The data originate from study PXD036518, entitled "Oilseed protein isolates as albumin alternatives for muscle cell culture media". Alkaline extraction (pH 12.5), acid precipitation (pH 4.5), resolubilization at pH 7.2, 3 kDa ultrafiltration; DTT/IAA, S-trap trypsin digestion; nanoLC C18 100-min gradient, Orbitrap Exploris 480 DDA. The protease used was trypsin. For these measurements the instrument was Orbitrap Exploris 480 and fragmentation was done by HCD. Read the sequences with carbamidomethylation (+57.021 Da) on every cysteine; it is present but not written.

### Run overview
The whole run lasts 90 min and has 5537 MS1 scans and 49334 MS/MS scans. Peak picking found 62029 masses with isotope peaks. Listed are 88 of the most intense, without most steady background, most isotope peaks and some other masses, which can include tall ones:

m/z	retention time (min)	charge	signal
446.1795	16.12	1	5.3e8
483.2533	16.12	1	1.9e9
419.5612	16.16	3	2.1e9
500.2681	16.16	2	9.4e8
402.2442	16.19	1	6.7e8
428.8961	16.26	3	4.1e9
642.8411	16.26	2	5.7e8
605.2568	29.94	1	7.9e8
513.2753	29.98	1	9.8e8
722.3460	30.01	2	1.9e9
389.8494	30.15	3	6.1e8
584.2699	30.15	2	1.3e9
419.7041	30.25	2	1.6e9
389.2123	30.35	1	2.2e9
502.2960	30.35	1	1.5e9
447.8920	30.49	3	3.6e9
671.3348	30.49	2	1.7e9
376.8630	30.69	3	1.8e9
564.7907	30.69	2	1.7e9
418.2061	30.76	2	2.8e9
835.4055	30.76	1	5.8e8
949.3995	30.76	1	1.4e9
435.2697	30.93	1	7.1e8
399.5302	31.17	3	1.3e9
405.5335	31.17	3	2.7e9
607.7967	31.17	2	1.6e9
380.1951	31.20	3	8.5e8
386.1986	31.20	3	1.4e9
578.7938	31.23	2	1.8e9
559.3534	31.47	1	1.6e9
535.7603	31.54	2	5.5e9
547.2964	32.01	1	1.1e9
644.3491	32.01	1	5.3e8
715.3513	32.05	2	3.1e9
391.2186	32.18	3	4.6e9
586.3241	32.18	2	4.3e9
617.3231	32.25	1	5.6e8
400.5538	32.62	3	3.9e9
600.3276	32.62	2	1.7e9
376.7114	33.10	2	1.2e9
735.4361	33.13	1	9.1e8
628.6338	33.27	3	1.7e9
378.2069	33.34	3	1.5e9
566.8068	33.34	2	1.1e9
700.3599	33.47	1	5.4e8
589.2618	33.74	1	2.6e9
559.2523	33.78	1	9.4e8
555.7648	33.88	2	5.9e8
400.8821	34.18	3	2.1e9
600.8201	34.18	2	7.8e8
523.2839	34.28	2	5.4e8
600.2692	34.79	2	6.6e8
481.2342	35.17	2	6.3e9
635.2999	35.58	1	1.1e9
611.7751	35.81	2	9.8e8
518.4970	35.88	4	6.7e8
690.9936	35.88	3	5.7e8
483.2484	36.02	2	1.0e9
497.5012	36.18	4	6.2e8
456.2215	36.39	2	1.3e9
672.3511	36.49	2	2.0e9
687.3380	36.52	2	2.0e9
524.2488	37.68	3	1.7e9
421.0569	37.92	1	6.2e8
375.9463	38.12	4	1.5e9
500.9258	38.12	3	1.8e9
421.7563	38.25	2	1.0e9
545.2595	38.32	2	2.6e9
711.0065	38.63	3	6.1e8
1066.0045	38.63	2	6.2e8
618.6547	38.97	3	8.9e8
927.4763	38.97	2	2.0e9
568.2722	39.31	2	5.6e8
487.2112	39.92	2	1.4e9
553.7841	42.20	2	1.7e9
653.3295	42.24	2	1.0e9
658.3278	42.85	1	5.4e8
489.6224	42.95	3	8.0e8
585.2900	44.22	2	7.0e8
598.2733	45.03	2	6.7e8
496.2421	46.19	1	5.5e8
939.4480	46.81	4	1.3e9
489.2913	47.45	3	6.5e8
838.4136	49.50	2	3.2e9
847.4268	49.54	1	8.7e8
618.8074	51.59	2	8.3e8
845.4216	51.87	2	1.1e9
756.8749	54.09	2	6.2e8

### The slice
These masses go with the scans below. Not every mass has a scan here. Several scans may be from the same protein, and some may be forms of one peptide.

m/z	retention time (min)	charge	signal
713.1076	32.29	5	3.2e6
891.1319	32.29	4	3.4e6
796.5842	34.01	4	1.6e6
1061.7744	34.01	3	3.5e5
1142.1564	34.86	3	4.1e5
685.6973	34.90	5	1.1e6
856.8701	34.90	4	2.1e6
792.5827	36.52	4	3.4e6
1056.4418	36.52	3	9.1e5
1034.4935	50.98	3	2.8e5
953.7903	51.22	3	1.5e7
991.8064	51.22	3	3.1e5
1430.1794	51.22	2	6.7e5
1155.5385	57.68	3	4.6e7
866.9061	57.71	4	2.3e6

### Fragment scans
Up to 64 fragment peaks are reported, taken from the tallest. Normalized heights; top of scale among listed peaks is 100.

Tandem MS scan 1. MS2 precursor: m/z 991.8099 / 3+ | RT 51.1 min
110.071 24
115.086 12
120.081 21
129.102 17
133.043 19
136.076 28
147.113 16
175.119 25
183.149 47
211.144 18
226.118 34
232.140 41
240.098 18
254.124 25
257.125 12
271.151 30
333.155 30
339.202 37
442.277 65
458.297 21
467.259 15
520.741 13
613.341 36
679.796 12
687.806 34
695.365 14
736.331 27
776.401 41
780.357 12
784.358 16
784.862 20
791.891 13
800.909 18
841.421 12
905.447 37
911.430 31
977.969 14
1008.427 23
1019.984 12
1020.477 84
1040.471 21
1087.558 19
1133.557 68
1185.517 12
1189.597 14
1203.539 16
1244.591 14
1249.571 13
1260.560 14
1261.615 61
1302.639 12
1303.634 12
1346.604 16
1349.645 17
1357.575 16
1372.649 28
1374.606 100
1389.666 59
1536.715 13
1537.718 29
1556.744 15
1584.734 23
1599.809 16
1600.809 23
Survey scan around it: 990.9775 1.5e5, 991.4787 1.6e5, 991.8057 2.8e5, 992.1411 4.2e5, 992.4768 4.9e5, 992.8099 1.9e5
Likeliest peptide: NRPGAQATDEYGNPIQQLDEYGNPIGR [very strong]
From: hypothetical protein (DARMORV10_A09P10080.1, A0A816NPL7)
Annotation:
110.071 24 n/a
115.086 12 n/a
120.081 21 n/a
129.102 17 n/a
133.043 19 n/a
136.076 28 Imm-Y
147.113 16 n/a
175.119 25 y1
183.149 47 int. PI-CO
211.144 18 int. PI
226.118 34 int. PGA
232.140 41 y2
240.098 18 n/a
254.124 25 b2-NH3
257.125 12 int. QQ
271.151 30 b2
333.155 30 n/a
339.202 37 int. PIQ
442.277 65 y4
458.297 21 n/a
467.259 15 int. PIQQ
520.741 13 b10++
613.341 36 y6
679.796 12 n/a
687.806 34 b13++
695.365 14 n/a
736.331 27 b14++
776.401 41 y7
780.357 12 n/a
784.358 16 b15-NH3++
784.862 20 b15-NH3++ isotope
791.891 13 y14-NH3++
800.909 18 n/a
841.421 12 n/a
905.447 37 y8
911.430 31 b9
977.969 14 n/a
1008.427 23 n/a
1019.984 12 n/a
1020.477 84 y9
1040.471 21 b10
1087.558 19 n/a
1133.557 68 y10
1185.517 12 b11-H2O
1189.597 14 n/a
1203.539 16 b11
1244.591 14 y11-NH3
1249.571 13 n/a
1260.560 14 b12
1261.615 61 y11
1302.639 12 n/a
1303.634 12 n/a
1346.604 16 a13
1349.645 17 n/a
1357.575 16 b13-NH3
1372.649 28 y12-NH3
1374.606 100 b13
1389.666 59 y12
1536.715 13 n/a
1537.718 29 n/a
1556.744 15 a15
1584.734 23 b15
1599.809 16 y14
1600.809 23 y14 isotope

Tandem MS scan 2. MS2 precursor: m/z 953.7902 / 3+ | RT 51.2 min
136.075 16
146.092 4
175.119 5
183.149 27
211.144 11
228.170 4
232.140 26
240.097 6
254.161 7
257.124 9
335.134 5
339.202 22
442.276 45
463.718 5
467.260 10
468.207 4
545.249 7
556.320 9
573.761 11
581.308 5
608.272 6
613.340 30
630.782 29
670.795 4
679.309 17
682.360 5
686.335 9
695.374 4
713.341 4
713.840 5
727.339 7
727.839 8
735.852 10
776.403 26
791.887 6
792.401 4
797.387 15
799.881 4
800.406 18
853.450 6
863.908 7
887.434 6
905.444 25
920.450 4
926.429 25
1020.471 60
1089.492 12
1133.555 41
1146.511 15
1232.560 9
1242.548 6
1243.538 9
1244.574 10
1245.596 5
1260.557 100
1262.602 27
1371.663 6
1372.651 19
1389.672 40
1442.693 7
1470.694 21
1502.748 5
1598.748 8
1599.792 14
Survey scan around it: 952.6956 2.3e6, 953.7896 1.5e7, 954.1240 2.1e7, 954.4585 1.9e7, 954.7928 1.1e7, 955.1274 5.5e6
Compared with scan 1, this peptide measures about 114.06 Da lighter. The two peak together, so the shorter may have broken off the longer in the ion source. Shared peaks include that scan's y2, y4, y6, y7, y8, y9, y10 and y12. Shifted by that mass, divided by the ion's charge: that scan's b9 to 797.387 (b8 here), b10 to 926.429 (b9 here), b10++ to 463.718 (b9++ here), b11 to 1089.492 (b10 here), b12 to 1146.511 (b11 here).
Likeliest peptide: RPGAQATDEYGNPIQQLDEYGNPIGR [very strong]
From: hypothetical protein (DARMORV10_A09P10080.1, A0A816NPL7)
Annotation:
136.075 16 Imm-Y
146.092 4 n/a
175.119 5 y1
183.149 27 int. PI-CO
211.144 11 int. PI
228.170 4 n/a
232.140 26 y2
240.097 6 n/a
254.161 7 b2
257.124 9 int. QQ
335.134 5 int. YGN
339.202 22 int. PIQ
442.276 45 y4
463.718 5 b9++
467.260 10 int. PIQQ
468.207 4 n/a
545.249 7 b10++
556.320 9 y5
573.761 11 b11++
581.308 5 b6
608.272 6 n/a
613.340 30 y6
630.782 29 b12++
670.795 4 b13-NH3++
679.309 17 b13++
682.360 5 b7
686.335 9 y12-H2O++
695.374 4 int. PIQQLD
713.341 4 n/a
713.840 5 n/a
727.339 7 b14-NH3++
727.839 8 b14-NH3++ isotope
735.852 10 b14++
776.403 26 y7
791.887 6 y14-NH3++
792.401 4 n/a
797.387 15 b8
799.881 4 b15++
800.406 18 y14++
853.450 6 n/a
863.908 7 b16++
887.434 6 y8-H2O
905.444 25 y8
920.450 4 b17++
926.429 25 b9
1020.471 60 y9
1089.492 12 b10
1133.555 41 y10
1146.511 15 b11
1232.560 9 a12
1242.548 6 b12-H2O
1243.538 9 b12-NH3
1244.574 10 n/a
1245.596 5 n/a
1260.557 100 b12
1262.602 27 n/a
1371.663 6 y12-H2O
1372.651 19 y12-NH3
1389.672 40 y12
1442.693 7 a14
1470.694 21 b14
1502.748 5 y13
1598.748 8 b15
1599.792 14 n/a

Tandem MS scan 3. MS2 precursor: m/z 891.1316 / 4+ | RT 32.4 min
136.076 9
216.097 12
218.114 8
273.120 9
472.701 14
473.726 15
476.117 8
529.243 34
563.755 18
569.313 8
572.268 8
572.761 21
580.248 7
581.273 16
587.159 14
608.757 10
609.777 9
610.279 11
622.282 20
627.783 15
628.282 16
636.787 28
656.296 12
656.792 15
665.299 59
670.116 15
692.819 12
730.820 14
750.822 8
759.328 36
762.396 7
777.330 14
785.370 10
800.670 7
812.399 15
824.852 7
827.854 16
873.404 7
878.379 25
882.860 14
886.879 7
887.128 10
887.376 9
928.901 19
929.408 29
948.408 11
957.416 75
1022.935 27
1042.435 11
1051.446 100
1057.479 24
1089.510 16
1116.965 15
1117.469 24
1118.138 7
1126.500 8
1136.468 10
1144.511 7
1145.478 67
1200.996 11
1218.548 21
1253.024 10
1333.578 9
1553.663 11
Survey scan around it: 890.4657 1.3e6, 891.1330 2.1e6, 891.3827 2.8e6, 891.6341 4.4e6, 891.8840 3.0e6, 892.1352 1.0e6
Likeliest peptide: LPGHHDQSGQSQGMGMGTTTGYDEGGYGGERHEK [very strong]
From: a variant or close relative of hypothetical protein (DARMORV10_A09P10080.1, A0A816NPL7)
Annotation:
136.076 9 Imm-Y
216.097 12 int. QS
218.114 8 n/a
273.120 9 int. QSG
472.701 14 n/a
473.726 15 n/a
476.117 8 n/a
529.243 34 b10++
563.755 18 b11-H2O++
569.313 8 y4
572.268 8 n/a
572.761 21 b11++
580.248 7 n/a
581.273 16 n/a
587.159 14 n/a
608.757 10 n/a
609.777 9 y11++
610.279 11 y11++ isotope
622.282 20 n/a
627.783 15 b12-H2O++
628.282 16 b12-NH3++
636.787 28 b12++
656.296 12 b13-H2O++
656.792 15 b13-NH3++
665.299 59 b13++
670.116 15 n/a
692.819 12 n/a
730.820 14 b14++
750.822 8 b15-NH3++
759.328 36 b15++
762.396 7 n/a
777.330 14 y14++
785.370 10 b7
800.670 7 n/a
812.399 15 y7
824.852 7 b16++
827.854 16 y15++
873.404 7 n/a
878.379 25 y16++
882.860 14 n/a
886.879 7 p-NH3++++
887.128 10 p-NH3++++ isotope
887.376 9 p-NH3++++ 2nd isotope
928.901 19 y17++
929.408 29 y17++ isotope
948.408 11 y18-H2O++
957.416 75 y18++
1022.935 27 y19++
1042.435 11 y20-H2O++
1051.446 100 y20++
1057.479 24 b10
1089.510 16 y10
1116.965 15 y21++
1117.469 24 y21++ isotope
1118.138 7 n/a
1126.500 8 b11-H2O
1136.468 10 y22-H2O++
1144.511 7 b11
1145.478 67 y22++
1200.996 11 y23-NH3++
1218.548 21 y11
1253.024 10 y24++
1333.578 9 y12
1553.663 11 y14

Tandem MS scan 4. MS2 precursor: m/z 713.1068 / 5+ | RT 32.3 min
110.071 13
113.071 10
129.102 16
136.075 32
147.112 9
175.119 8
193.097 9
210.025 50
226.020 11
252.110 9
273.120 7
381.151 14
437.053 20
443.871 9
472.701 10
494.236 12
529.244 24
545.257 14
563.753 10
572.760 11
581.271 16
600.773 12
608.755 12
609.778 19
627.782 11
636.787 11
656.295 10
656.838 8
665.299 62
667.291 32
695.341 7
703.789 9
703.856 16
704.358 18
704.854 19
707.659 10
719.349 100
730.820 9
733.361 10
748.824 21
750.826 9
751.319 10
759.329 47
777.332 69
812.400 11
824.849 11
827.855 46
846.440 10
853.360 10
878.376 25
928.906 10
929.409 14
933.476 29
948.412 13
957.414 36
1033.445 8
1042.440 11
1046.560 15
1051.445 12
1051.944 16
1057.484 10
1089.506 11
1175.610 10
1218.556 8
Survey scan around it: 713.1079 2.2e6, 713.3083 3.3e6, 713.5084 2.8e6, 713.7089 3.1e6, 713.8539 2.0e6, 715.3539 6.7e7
Same neutral mass as scan 3, at another charge and at about the same time. The peaks in common include that scan's y11, y11++, y14++, y15++, y16++, y17++, y18++ and y20++.
Likeliest peptide: LPGHHDQSGQSQGMGMGTTTGYDEGGYGGERHEK [very strong]
From: a variant or close relative of hypothetical protein (DARMORV10_A09P10080.1, A0A816NPL7)
Annotation:
110.071 13 Imm-H
113.071 10 n/a
129.102 16 y1-H2O
136.075 32 Imm-Y
147.112 9 y1
175.119 8 n/a
193.097 9 n/a
210.025 50 n/a
226.020 11 n/a
252.110 9 n/a
273.120 7 int. QSG
381.151 14 int. HDQ
437.053 20 n/a
443.871 9 b13+++
472.701 10 n/a
494.236 12 n/a
529.244 24 b10++
545.257 14 y10++
563.753 10 b11-H2O++
572.760 11 b11++
581.271 16 n/a
600.773 12 y11-H2O++
608.755 12 n/a
609.778 19 y11++
627.782 11 b12-H2O++
636.787 11 b12++
656.295 10 b13-H2O++
656.838 8 n/a
665.299 62 b13++
667.291 32 y12++
695.341 7 n/a
703.789 9 n/a
703.856 16 n/a
704.358 18 n/a
704.854 19 n/a
707.659 10 n/a
719.349 100 n/a
730.820 9 b14++
733.361 10 n/a
748.824 21 y13++
750.826 9 n/a
751.319 10 n/a
759.329 47 b15++
777.332 69 y14++
812.400 11 y7
824.849 11 b16++
827.855 46 y15++
846.440 10 n/a
853.360 10 b17++
878.376 25 y16++
928.906 10 y17++
929.409 14 y17++ isotope
933.476 29 n/a
948.412 13 y18-H2O++
957.414 36 y18++
1033.445 8 b21++
1042.440 11 y20-H2O++
1046.560 15 n/a
1051.445 12 y20++
1051.944 16 y20++ isotope
1057.484 10 b10
1089.506 11 y10
1175.610 10 n/a
1218.556 8 y11

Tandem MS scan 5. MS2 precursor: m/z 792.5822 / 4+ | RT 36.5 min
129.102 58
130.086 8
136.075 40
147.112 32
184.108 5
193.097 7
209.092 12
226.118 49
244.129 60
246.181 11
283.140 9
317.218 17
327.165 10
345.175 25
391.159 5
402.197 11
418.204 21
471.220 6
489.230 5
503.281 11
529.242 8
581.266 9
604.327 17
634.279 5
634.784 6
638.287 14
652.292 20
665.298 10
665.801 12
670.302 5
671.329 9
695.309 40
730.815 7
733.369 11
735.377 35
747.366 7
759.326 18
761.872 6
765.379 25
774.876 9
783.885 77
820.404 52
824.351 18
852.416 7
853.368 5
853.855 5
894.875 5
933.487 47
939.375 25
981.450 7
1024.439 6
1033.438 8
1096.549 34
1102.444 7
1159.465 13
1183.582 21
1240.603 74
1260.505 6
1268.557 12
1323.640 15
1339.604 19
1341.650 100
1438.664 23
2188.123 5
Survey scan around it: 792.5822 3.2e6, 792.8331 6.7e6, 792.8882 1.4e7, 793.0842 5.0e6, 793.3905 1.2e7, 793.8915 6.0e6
Relative to scan 3, this peptide measures about 394.20 Da lighter. Recurring here: that scan's b10++, b13++, b14++ and b15++. Shifted by that mass: scan 3's y7 to 418.204 (y4 here), y10 to 695.309 (y7 here), y11 to 824.351 (y8 here), y12 to 939.375 (y9 here), y14 to 1159.465 (y11 here).
Likeliest peptide: LPGHHDQSGQSQGMGMGTTTGYDEGGYGGER [strong]
From: a variant or close relative of hypothetical protein (DARMORV10_A09P10080.1, A0A816NPL7)
Annotation:
129.102 58 n/a
130.086 8 n/a
136.075 40 Imm-Y
147.112 32 n/a
184.108 5 n/a
193.097 7 n/a
209.092 12 n/a
226.118 49 n/a
244.129 60 n/a
246.181 11 n/a
283.140 9 n/a
317.218 17 n/a
327.165 10 n/a
345.175 25 n/a
391.159 5 n/a
402.197 11 n/a
418.204 21 y4
471.220 6 n/a
489.230 5 n/a
503.281 11 n/a
529.242 8 b10++
581.266 9 y5
604.327 17 n/a
634.279 5 n/a
634.784 6 n/a
638.287 14 y6
652.292 20 n/a
665.298 10 b13++
665.801 12 b13++ isotope
670.302 5 n/a
671.329 9 n/a
695.309 40 y7
730.815 7 b14++
733.369 11 n/a
735.377 35 n/a
747.366 7 n/a
759.326 18 b15++
761.872 6 n/a
765.379 25 n/a
774.876 9 n/a
783.885 77 n/a
820.404 52 n/a
824.351 18 y8
852.416 7 n/a
853.368 5 b17++
853.855 5 n/a
894.875 5 b18-H2O++
933.487 47 n/a
939.375 25 y9
981.450 7 n/a
1024.439 6 b21-H2O++
1033.438 8 b21++
1096.549 34 n/a
1102.444 7 y10
1159.465 13 y11
1183.582 21 n/a
1240.603 74 n/a
1260.505 6 y12
1268.557 12 n/a
1323.640 15 n/a
1339.604 19 n/a
1341.650 100 n/a
1438.664 23 n/a
2188.123 5 n/a
Probably mixed in: DKTGSYLSETGEAVK, charge 2, m/z 792.89; its peaks: 147.112: y1; 244.129: b2; 246.181: y2; 317.218: y3; 345.175: b3; 402.197: b4; 489.230: b5; 503.281: y5; 604.327: y6; 652.292: b6; 733.369: y7; 765.379: b7; 820.404: y8; 933.487: y9; 981.450: b9; 1096.549: y10; 1183.582: y11; 1240.603: y12; 1268.557: b12; 1339.604: b13; 1341.650: y13; 1438.664: b14

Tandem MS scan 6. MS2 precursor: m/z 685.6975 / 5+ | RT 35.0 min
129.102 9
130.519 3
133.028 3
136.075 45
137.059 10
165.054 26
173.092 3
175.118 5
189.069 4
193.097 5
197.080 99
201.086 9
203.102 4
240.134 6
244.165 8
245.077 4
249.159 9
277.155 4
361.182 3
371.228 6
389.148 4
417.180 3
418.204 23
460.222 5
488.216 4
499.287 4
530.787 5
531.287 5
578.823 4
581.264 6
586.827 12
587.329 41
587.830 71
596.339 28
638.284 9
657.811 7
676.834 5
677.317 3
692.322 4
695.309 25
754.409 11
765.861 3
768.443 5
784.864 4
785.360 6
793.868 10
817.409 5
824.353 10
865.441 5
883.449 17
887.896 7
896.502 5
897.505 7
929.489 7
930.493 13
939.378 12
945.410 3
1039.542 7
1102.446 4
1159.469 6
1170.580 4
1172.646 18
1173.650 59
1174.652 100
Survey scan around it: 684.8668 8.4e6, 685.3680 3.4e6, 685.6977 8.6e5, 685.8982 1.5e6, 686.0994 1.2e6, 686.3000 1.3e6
Compared with scan 5, the neutral mass is about 257.15 Da heavier. Recurring here: scan 5's y4, y5, y6, y7, y8, y9, y10 and y11. Moved by the same mass, divided by the ion's charge: that scan's b10++ to 657.811 (b12++ here), b13++ to 793.868 (b15++ here), b15++ to 887.896 (b17++ here).
Likeliest peptide: EKLPGHHDQSGQSQGMGMGTTTGYDEGGYGGER [strong]
From: a variant or close relative of hypothetical protein (DARMORV10_A09P10080.1, A0A816NPL7)
Annotation:
129.102 9 n/a
130.519 3 n/a
133.028 3 n/a
136.075 45 Imm-Y
137.059 10 n/a
165.054 26 n/a
173.092 3 n/a
175.118 5 y1
189.069 4 n/a
193.097 5 n/a
197.080 99 n/a
201.086 9 n/a
203.102 4 n/a
240.134 6 b2-H2O
244.165 8 n/a
245.077 4 n/a
249.159 9 n/a
277.155 4 n/a
361.182 3 y3
371.228 6 b3
389.148 4 n/a
417.180 3 n/a
418.204 23 y4
460.222 5 n/a
488.216 4 n/a
499.287 4 n/a
530.787 5 n/a
531.287 5 n/a
578.823 4 n/a
581.264 6 y5
586.827 12 n/a
587.329 41 n/a
587.830 71 n/a
596.339 28 n/a
638.284 9 y6
657.811 7 b12++
676.834 5 n/a
677.317 3 n/a
692.322 4 b13-H2O++
695.309 25 y7
754.409 11 n/a
765.861 3 n/a
768.443 5 n/a
784.864 4 b15-H2O++
785.360 6 b15-NH3++
793.868 10 b15++
817.409 5 n/a
824.353 10 y8
865.441 5 n/a
883.449 17 n/a
887.896 7 b17++
896.502 5 n/a
897.505 7 n/a
929.489 7 n/a
930.493 13 n/a
939.378 12 y9
945.410 3 n/a
1039.542 7 n/a
1102.446 4 y10
1159.469 6 y11
1170.580 4 n/a
1172.646 18 n/a
1173.650 59 n/a
1174.652 100 n/a

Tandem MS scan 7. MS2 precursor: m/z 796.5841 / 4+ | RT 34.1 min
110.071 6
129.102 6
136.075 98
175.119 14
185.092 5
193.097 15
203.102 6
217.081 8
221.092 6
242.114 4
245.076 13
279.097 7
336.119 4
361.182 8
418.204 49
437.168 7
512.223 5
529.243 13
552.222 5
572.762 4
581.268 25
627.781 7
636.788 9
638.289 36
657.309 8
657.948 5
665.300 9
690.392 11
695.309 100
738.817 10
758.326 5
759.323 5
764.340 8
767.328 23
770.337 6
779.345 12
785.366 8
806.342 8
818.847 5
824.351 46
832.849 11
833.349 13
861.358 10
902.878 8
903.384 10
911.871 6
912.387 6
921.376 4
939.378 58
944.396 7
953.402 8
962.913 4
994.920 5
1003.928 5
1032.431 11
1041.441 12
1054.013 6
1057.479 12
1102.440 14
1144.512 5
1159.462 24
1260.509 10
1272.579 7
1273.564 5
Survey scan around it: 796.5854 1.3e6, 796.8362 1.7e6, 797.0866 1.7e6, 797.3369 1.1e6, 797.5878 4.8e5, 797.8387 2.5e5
Compared with scan 5, the neutral mass is about 16.01 Da heavier. The peaks in common include that scan's y5, y6, y7, y8, y9, y10, y11 and y12. Shifted by that mass, divided by the ion's charge: scan 5's b14++ to 738.817, b15++ to 767.328, b17++ to 861.358, b21++ to 1041.441.
Likeliest peptide: LPGHHDQSGQSQGM(+15.99)GMGTTTGYDEGGYGGER [very strong]
From: a variant or close relative of hypothetical protein (DARMORV10_A09P10080.1, A0A816NPL7)
Annotation:
110.071 6 Imm-H
129.102 6 n/a
136.075 98 Imm-Y
175.119 14 y1
185.092 5 int. TT-H2O
193.097 15 int. GY-CO
203.102 6 int. TT
217.081 8 int. DE-CO
221.092 6 int. GY
242.114 4 n/a
245.076 13 int. DE
279.097 7 int. YD
336.119 4 int. GYD
361.182 8 y3
418.204 49 y4
437.168 7 int. TGYD
512.223 5 n/a
529.243 13 b10++
552.222 5 n/a
572.762 4 b11++
581.268 25 y5
627.781 7 b12-H2O++
636.788 9 b12++
638.289 36 y6
657.309 8 b6
657.948 5 n/a
665.300 9 b13++
690.392 11 n/a
695.309 100 y7
738.817 10 b14++
758.326 5 b15-H2O++
759.323 5 n/a
764.340 8 n/a
767.328 23 b15++
770.337 6 n/a
779.345 12 n/a
785.366 8 b7
806.342 8 y8-H2O
818.847 5 n/a
824.351 46 y8
832.849 11 b16++
833.349 13 b16++ isotope
861.358 10 b17++
902.878 8 b18-H2O++
903.384 10 b18-H2O++ isotope
911.871 6 n/a
912.387 6 b9-NH3
921.376 4 y9-H2O
939.378 58 y9
944.396 7 n/a
953.402 8 b19-H2O++
962.913 4 n/a
994.920 5 n/a
1003.928 5 b20-H2O++
1032.431 11 b21-H2O++
1041.441 12 b21++
1054.013 6 n/a
1057.479 12 b10
1102.440 14 y10
1144.512 5 b11
1159.462 24 y11
1260.509 10 y12
1272.579 7 b12
1273.564 5 n/a

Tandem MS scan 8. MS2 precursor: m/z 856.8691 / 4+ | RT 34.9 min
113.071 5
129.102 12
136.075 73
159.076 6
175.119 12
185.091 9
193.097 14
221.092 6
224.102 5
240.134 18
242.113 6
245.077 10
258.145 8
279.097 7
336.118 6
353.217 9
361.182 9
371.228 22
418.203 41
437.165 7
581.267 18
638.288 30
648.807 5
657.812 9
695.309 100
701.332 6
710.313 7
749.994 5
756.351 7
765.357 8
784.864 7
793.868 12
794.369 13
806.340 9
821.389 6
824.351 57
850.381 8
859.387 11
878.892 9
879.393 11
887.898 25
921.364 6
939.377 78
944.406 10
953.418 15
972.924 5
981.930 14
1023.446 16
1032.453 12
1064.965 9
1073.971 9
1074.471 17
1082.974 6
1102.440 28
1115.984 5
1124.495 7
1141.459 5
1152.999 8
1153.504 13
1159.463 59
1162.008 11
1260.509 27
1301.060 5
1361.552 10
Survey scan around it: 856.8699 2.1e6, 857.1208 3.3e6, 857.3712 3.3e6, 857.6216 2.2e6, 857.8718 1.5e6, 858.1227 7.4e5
Same neutral mass as scan 6, at another charge and at about the same time. Recurring here: scan 6's y4, y5, y6, y7, y8, y9, y10 and y11.
Likeliest peptide: EKLPGHHDQSGQSQGMGMGTTTGYDEGGYGGER [very strong]
From: a variant or close relative of hypothetical protein (DARMORV10_A09P10080.1, A0A816NPL7)
Annotation:
113.071 5 n/a
129.102 12 n/a
136.075 73 Imm-Y
159.076 6 int. GT
175.119 12 y1
185.091 9 n/a
193.097 14 int. GY-CO
221.092 6 int. GY
224.102 5 n/a
240.134 18 b2-H2O
242.113 6 n/a
245.077 10 int. DE
258.145 8 b2
279.097 7 int. YD
336.118 6 int. GYD
353.217 9 b3-H2O
361.182 9 y3
371.228 22 b3
418.203 41 y4
437.165 7 int. TGYD
581.267 18 y5
638.288 30 y6
648.807 5 b12-H2O++
657.812 9 b12++
695.309 100 y7
701.332 6 b13++
710.313 7 n/a
749.994 5 n/a
756.351 7 b14-H2O++
765.357 8 b14++
784.864 7 b15-H2O++
793.868 12 b15++
794.369 13 b15++ isotope
806.340 9 y8-H2O
821.389 6 n/a
824.351 57 y8
850.381 8 b16-H2O++
859.387 11 b16++
878.892 9 b17-H2O++
879.393 11 b17-NH3++
887.898 25 b17++
921.364 6 y9-H2O
939.377 78 y9
944.406 10 b18-H2O++
953.418 15 b18++
972.924 5 b19-H2O++
981.930 14 b19++
1023.446 16 b20-H2O++
1032.453 12 b20++
1064.965 9 n/a
1073.971 9 b21-H2O++
1074.471 17 b21-NH3++
1082.974 6 b21++
1102.440 28 y10
1115.984 5 n/a
1124.495 7 b22-H2O++
1141.459 5 y11-H2O
1152.999 8 b23-H2O++
1153.504 13 b23-NH3++
1159.463 59 y11
1162.008 11 b23++
1260.509 27 y12
1301.060 5 b25++
1361.552 10 y13

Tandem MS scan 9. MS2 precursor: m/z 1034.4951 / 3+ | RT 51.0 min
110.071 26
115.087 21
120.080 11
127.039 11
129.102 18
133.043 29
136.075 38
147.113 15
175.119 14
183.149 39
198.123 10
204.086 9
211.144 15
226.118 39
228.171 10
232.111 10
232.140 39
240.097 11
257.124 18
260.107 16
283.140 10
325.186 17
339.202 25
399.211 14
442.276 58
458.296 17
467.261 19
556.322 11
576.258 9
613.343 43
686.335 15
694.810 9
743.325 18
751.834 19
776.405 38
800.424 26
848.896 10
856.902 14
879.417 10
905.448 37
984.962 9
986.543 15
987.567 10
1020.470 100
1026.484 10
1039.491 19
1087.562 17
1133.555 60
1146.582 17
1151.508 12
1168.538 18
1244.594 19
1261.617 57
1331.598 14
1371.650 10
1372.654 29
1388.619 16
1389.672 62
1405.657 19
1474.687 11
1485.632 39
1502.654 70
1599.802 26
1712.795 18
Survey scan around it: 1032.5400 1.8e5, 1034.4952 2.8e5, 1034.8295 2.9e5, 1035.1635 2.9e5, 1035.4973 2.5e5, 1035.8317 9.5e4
Relative to scan 1, this peptide measures about 128.06 Da heavier. Recurring here: that scan's y6, y7, y8, y9, y10, y11, y12 and y14. Moved by the same mass: scan 1's b2 to 399.211 (b3 here), b9 to 1039.491 (b10 here), b10 to 1168.538 (b11 here), b11 to 1331.598 (b12 here), b12 to 1388.619 (b13 here).
Likeliest peptide: QNRPGAQATDEYGNPIQQLDEYGNPIGR [very strong]
From: hypothetical protein (DARMORV10_A09P10080.1, A0A816NPL7)
Annotation:
110.071 26 n/a
115.087 21 n/a
120.080 11 n/a
127.039 11 n/a
129.102 18 n/a
133.043 29 n/a
136.075 38 Imm-Y
147.113 15 n/a
175.119 14 y1
183.149 39 int. PI-CO
198.123 10 n/a
204.086 9 n/a
211.144 15 int. PI
226.118 39 int. PGA
228.171 10 n/a
232.111 10 n/a
232.140 39 y2
240.097 11 n/a
257.124 18 int. QQ
260.107 16 n/a
283.140 10 n/a
325.186 17 int. NPI
339.202 25 int. PIQ
399.211 14 b3
442.276 58 y4
458.296 17 n/a
467.261 19 int. PIQQ
556.322 11 y5
576.258 9 b11-NH3++
613.343 43 y6
686.335 15 y12-H2O++
694.810 9 b13++
743.325 18 b14-NH3++
751.834 19 b14++
776.405 38 y7
800.424 26 n/a
848.896 10 n/a
856.902 14 b16++
879.417 10 n/a
905.448 37 y8
984.962 9 b18++
986.543 15 n/a
987.567 10 n/a
1020.470 100 y9
1026.484 10 n/a
1039.491 19 b10
1087.562 17 n/a
1133.555 60 y10
1146.582 17 n/a
1151.508 12 b11-NH3
1168.538 18 b11
1244.594 19 y11-NH3
1261.617 57 y11
1331.598 14 b12
1371.650 10 y12-H2O
1372.654 29 y12-NH3
1388.619 16 b13
1389.672 62 y12
1405.657 19 n/a
1474.687 11 n/a
1485.632 39 b14-NH3
1502.654 70 b14
1599.802 26 y14
1712.795 18 b16

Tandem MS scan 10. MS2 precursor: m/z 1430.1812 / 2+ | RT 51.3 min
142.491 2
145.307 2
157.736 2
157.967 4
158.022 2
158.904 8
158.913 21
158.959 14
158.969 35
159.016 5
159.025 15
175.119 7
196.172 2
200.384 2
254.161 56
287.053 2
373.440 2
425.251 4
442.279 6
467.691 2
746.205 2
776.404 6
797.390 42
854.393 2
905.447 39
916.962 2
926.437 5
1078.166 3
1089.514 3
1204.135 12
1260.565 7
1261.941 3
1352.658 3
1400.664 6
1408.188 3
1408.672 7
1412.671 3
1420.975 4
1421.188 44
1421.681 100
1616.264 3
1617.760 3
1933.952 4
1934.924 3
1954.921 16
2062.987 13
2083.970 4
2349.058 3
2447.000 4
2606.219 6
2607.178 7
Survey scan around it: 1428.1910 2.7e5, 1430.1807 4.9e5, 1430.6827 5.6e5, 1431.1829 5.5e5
Same neutral mass as scan 2, in a different charge state and at about the same time. Shared peaks include that scan's b2, b8, b9, b12, y1, y4, y7 and y8.
Likeliest peptide: RPGAQATDEYGNPIQQLDEYGNPIGR [strong]
From: hypothetical protein (DARMORV10_A09P10080.1, A0A816NPL7)
Annotation:
142.491 2 n/a
145.307 2 n/a
157.736 2 n/a
157.967 4 n/a
158.022 2 n/a
158.904 8 n/a
158.913 21 n/a
158.959 14 n/a
158.969 35 n/a
159.016 5 n/a
159.025 15 n/a
175.119 7 y1
196.172 2 n/a
200.384 2 n/a
254.161 56 b2
287.053 2 n/a
373.440 2 n/a
425.251 4 y4-NH3
442.279 6 y4
467.691 2 n/a
746.205 2 n/a
776.404 6 y7
797.390 42 b8
854.393 2 n/a
905.447 39 y8
916.962 2 n/a
926.437 5 b9
1078.166 3 n/a
1089.514 3 n/a
1204.135 12 n/a
1260.565 7 b12
1261.941 3 n/a
1352.658 3 n/a
1400.664 6 n/a
1408.188 3 n/a
1408.672 7 n/a
1412.671 3 n/a
1420.975 4 n/a
1421.188 44 p-H2O++
1421.681 100 p-NH3++
1616.264 3 n/a
1617.760 3 n/a
1933.952 4 y17
1934.924 3 n/a
1954.921 16 b18
2062.987 13 y18
2083.970 4 b19
2349.058 3 n/a
2447.000 4 n/a
2606.219 6 y24
2607.178 7 n/a

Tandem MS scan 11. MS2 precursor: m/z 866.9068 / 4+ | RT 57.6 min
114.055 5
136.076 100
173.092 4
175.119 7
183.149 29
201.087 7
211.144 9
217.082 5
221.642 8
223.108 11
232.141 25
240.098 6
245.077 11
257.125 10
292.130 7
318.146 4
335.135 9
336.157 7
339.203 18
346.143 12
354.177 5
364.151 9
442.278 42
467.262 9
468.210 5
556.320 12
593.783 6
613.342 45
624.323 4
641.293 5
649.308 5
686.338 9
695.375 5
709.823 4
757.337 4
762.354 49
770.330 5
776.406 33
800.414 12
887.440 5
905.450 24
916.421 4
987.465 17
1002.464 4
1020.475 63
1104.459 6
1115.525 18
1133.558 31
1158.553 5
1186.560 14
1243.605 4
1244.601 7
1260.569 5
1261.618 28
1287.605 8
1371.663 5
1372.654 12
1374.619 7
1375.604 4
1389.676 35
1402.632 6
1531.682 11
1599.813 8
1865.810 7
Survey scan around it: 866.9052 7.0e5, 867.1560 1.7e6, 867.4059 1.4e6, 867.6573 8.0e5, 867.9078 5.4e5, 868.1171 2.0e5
Compared with scan 9, the neutral mass is about 363.13 Da heavier. Shared peaks include that scan's y6, y7, y8, y9, y10, y11, y12 and y14. Shifted by that mass: that scan's b3 to 762.354 (b6 here), b10 to 1402.632 (b13 here), b11 to 1531.682 (b14 here), b14 to 1865.810 (b17 here).
Likeliest peptide: (+42.01)-ASYQNRPGAQATDEYGNPIQQLDEYGNPIGR [very strong]
From: hypothetical protein (DARMORV10_A09P10080.1, A0A816NPL7)
Annotation:
114.055 5 b1
136.076 100 Imm-Y
173.092 4 a2
175.119 7 y1
183.149 29 int. PI-CO
201.087 7 b2
211.144 9 int. PI
217.082 5 int. TD
221.642 8 y4++
223.108 11 n/a
232.141 25 y2
240.098 6 n/a
245.077 11 int. DE
257.125 10 int. QQ
292.130 7 int. YQ
318.146 4 n/a
335.135 9 int. YGN
336.157 7 a3
339.203 18 int. PIQ
346.143 12 b3-H2O
354.177 5 int. PGAQ
364.151 9 b3
442.278 42 y4
467.262 9 int. PIQQ
468.210 5 n/a
556.320 12 y5
593.783 6 b11++
613.342 45 y6
624.323 4 n/a
641.293 5 n/a
649.308 5 n/a
686.338 9 y12-H2O++
695.375 5 int. PIQQLD
709.823 4 n/a
757.337 4 b14-H2O++
762.354 49 b6
770.330 5 n/a
776.406 33 y7
800.414 12 y14++
887.440 5 y8-H2O
905.450 24 y8
916.421 4 b8
987.465 17 b9
1002.464 4 y9-H2O
1020.475 63 y9
1104.459 6 n/a
1115.525 18 b10
1133.558 31 y10
1158.553 5 n/a
1186.560 14 b11
1243.605 4 y11-H2O
1244.601 7 y11-NH3
1260.569 5 n/a
1261.618 28 y11
1287.605 8 b12
1371.663 5 y12-H2O
1372.654 12 y12-NH3
1374.619 7 n/a
1375.604 4 n/a
1389.676 35 y12
1402.632 6 b13
1531.682 11 b14
1599.813 8 y14
1865.810 7 b17

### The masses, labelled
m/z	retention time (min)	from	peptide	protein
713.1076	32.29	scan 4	LPGHHDQSGQSQGMGMGTTTGYDEGGYGGERHEK	a variant or close relative of hypothetical protein (A0A816NPL7)
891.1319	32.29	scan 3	LPGHHDQSGQSQGMGMGTTTGYDEGGYGGERHEK	a variant or close relative of hypothetical protein (A0A816NPL7)
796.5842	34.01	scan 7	LPGHHDQSGQSQGM(+15.99)GMGTTTGYDEGGYGGER	a variant or close relative of hypothetical protein (A0A816NPL7)
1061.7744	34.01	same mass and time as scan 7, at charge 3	LPGHHDQSGQSQGM(+15.99)GMGTTTGYDEGGYGGER	a variant or close relative of hypothetical protein (A0A816NPL7)
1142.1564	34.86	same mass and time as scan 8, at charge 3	EKLPGHHDQSGQSQGMGMGTTTGYDEGGYGGER	a variant or close relative of hypothetical protein (A0A816NPL7)
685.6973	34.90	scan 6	EKLPGHHDQSGQSQGMGMGTTTGYDEGGYGGER	a variant or close relative of hypothetical protein (A0A816NPL7)
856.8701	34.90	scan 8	EKLPGHHDQSGQSQGMGMGTTTGYDEGGYGGER	a variant or close relative of hypothetical protein (A0A816NPL7)
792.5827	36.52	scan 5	LPGHHDQSGQSQGMGMGTTTGYDEGGYGGER	a variant or close relative of hypothetical protein (A0A816NPL7)
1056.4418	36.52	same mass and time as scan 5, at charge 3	LPGHHDQSGQSQGMGMGTTTGYDEGGYGGER	a variant or close relative of hypothetical protein (A0A816NPL7)
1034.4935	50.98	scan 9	QNRPGAQATDEYGNPIQQLDEYGNPIGR	hypothetical protein (A0A816NPL7)
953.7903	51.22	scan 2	RPGAQATDEYGNPIQQLDEYGNPIGR	hypothetical protein (A0A816NPL7)
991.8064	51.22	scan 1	NRPGAQATDEYGNPIQQLDEYGNPIGR	hypothetical protein (A0A816NPL7)
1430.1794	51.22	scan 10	RPGAQATDEYGNPIQQLDEYGNPIGR	hypothetical protein (A0A816NPL7)
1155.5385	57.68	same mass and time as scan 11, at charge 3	(+42.01)-ASYQNRPGAQATDEYGNPIQQLDEYGNPIGR	hypothetical protein (A0A816NPL7)
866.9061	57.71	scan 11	(+42.01)-ASYQNRPGAQATDEYGNPIQQLDEYGNPIGR	hypothetical protein (A0A816NPL7)

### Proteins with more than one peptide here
- Scans 1, 2, 3, 4, 5, 6, 7, 8, 9, 10 and 11: 7 peptides of hypothetical protein (DARMORV10_A09P10080.1, A0A816NPL7) or of its close relatives.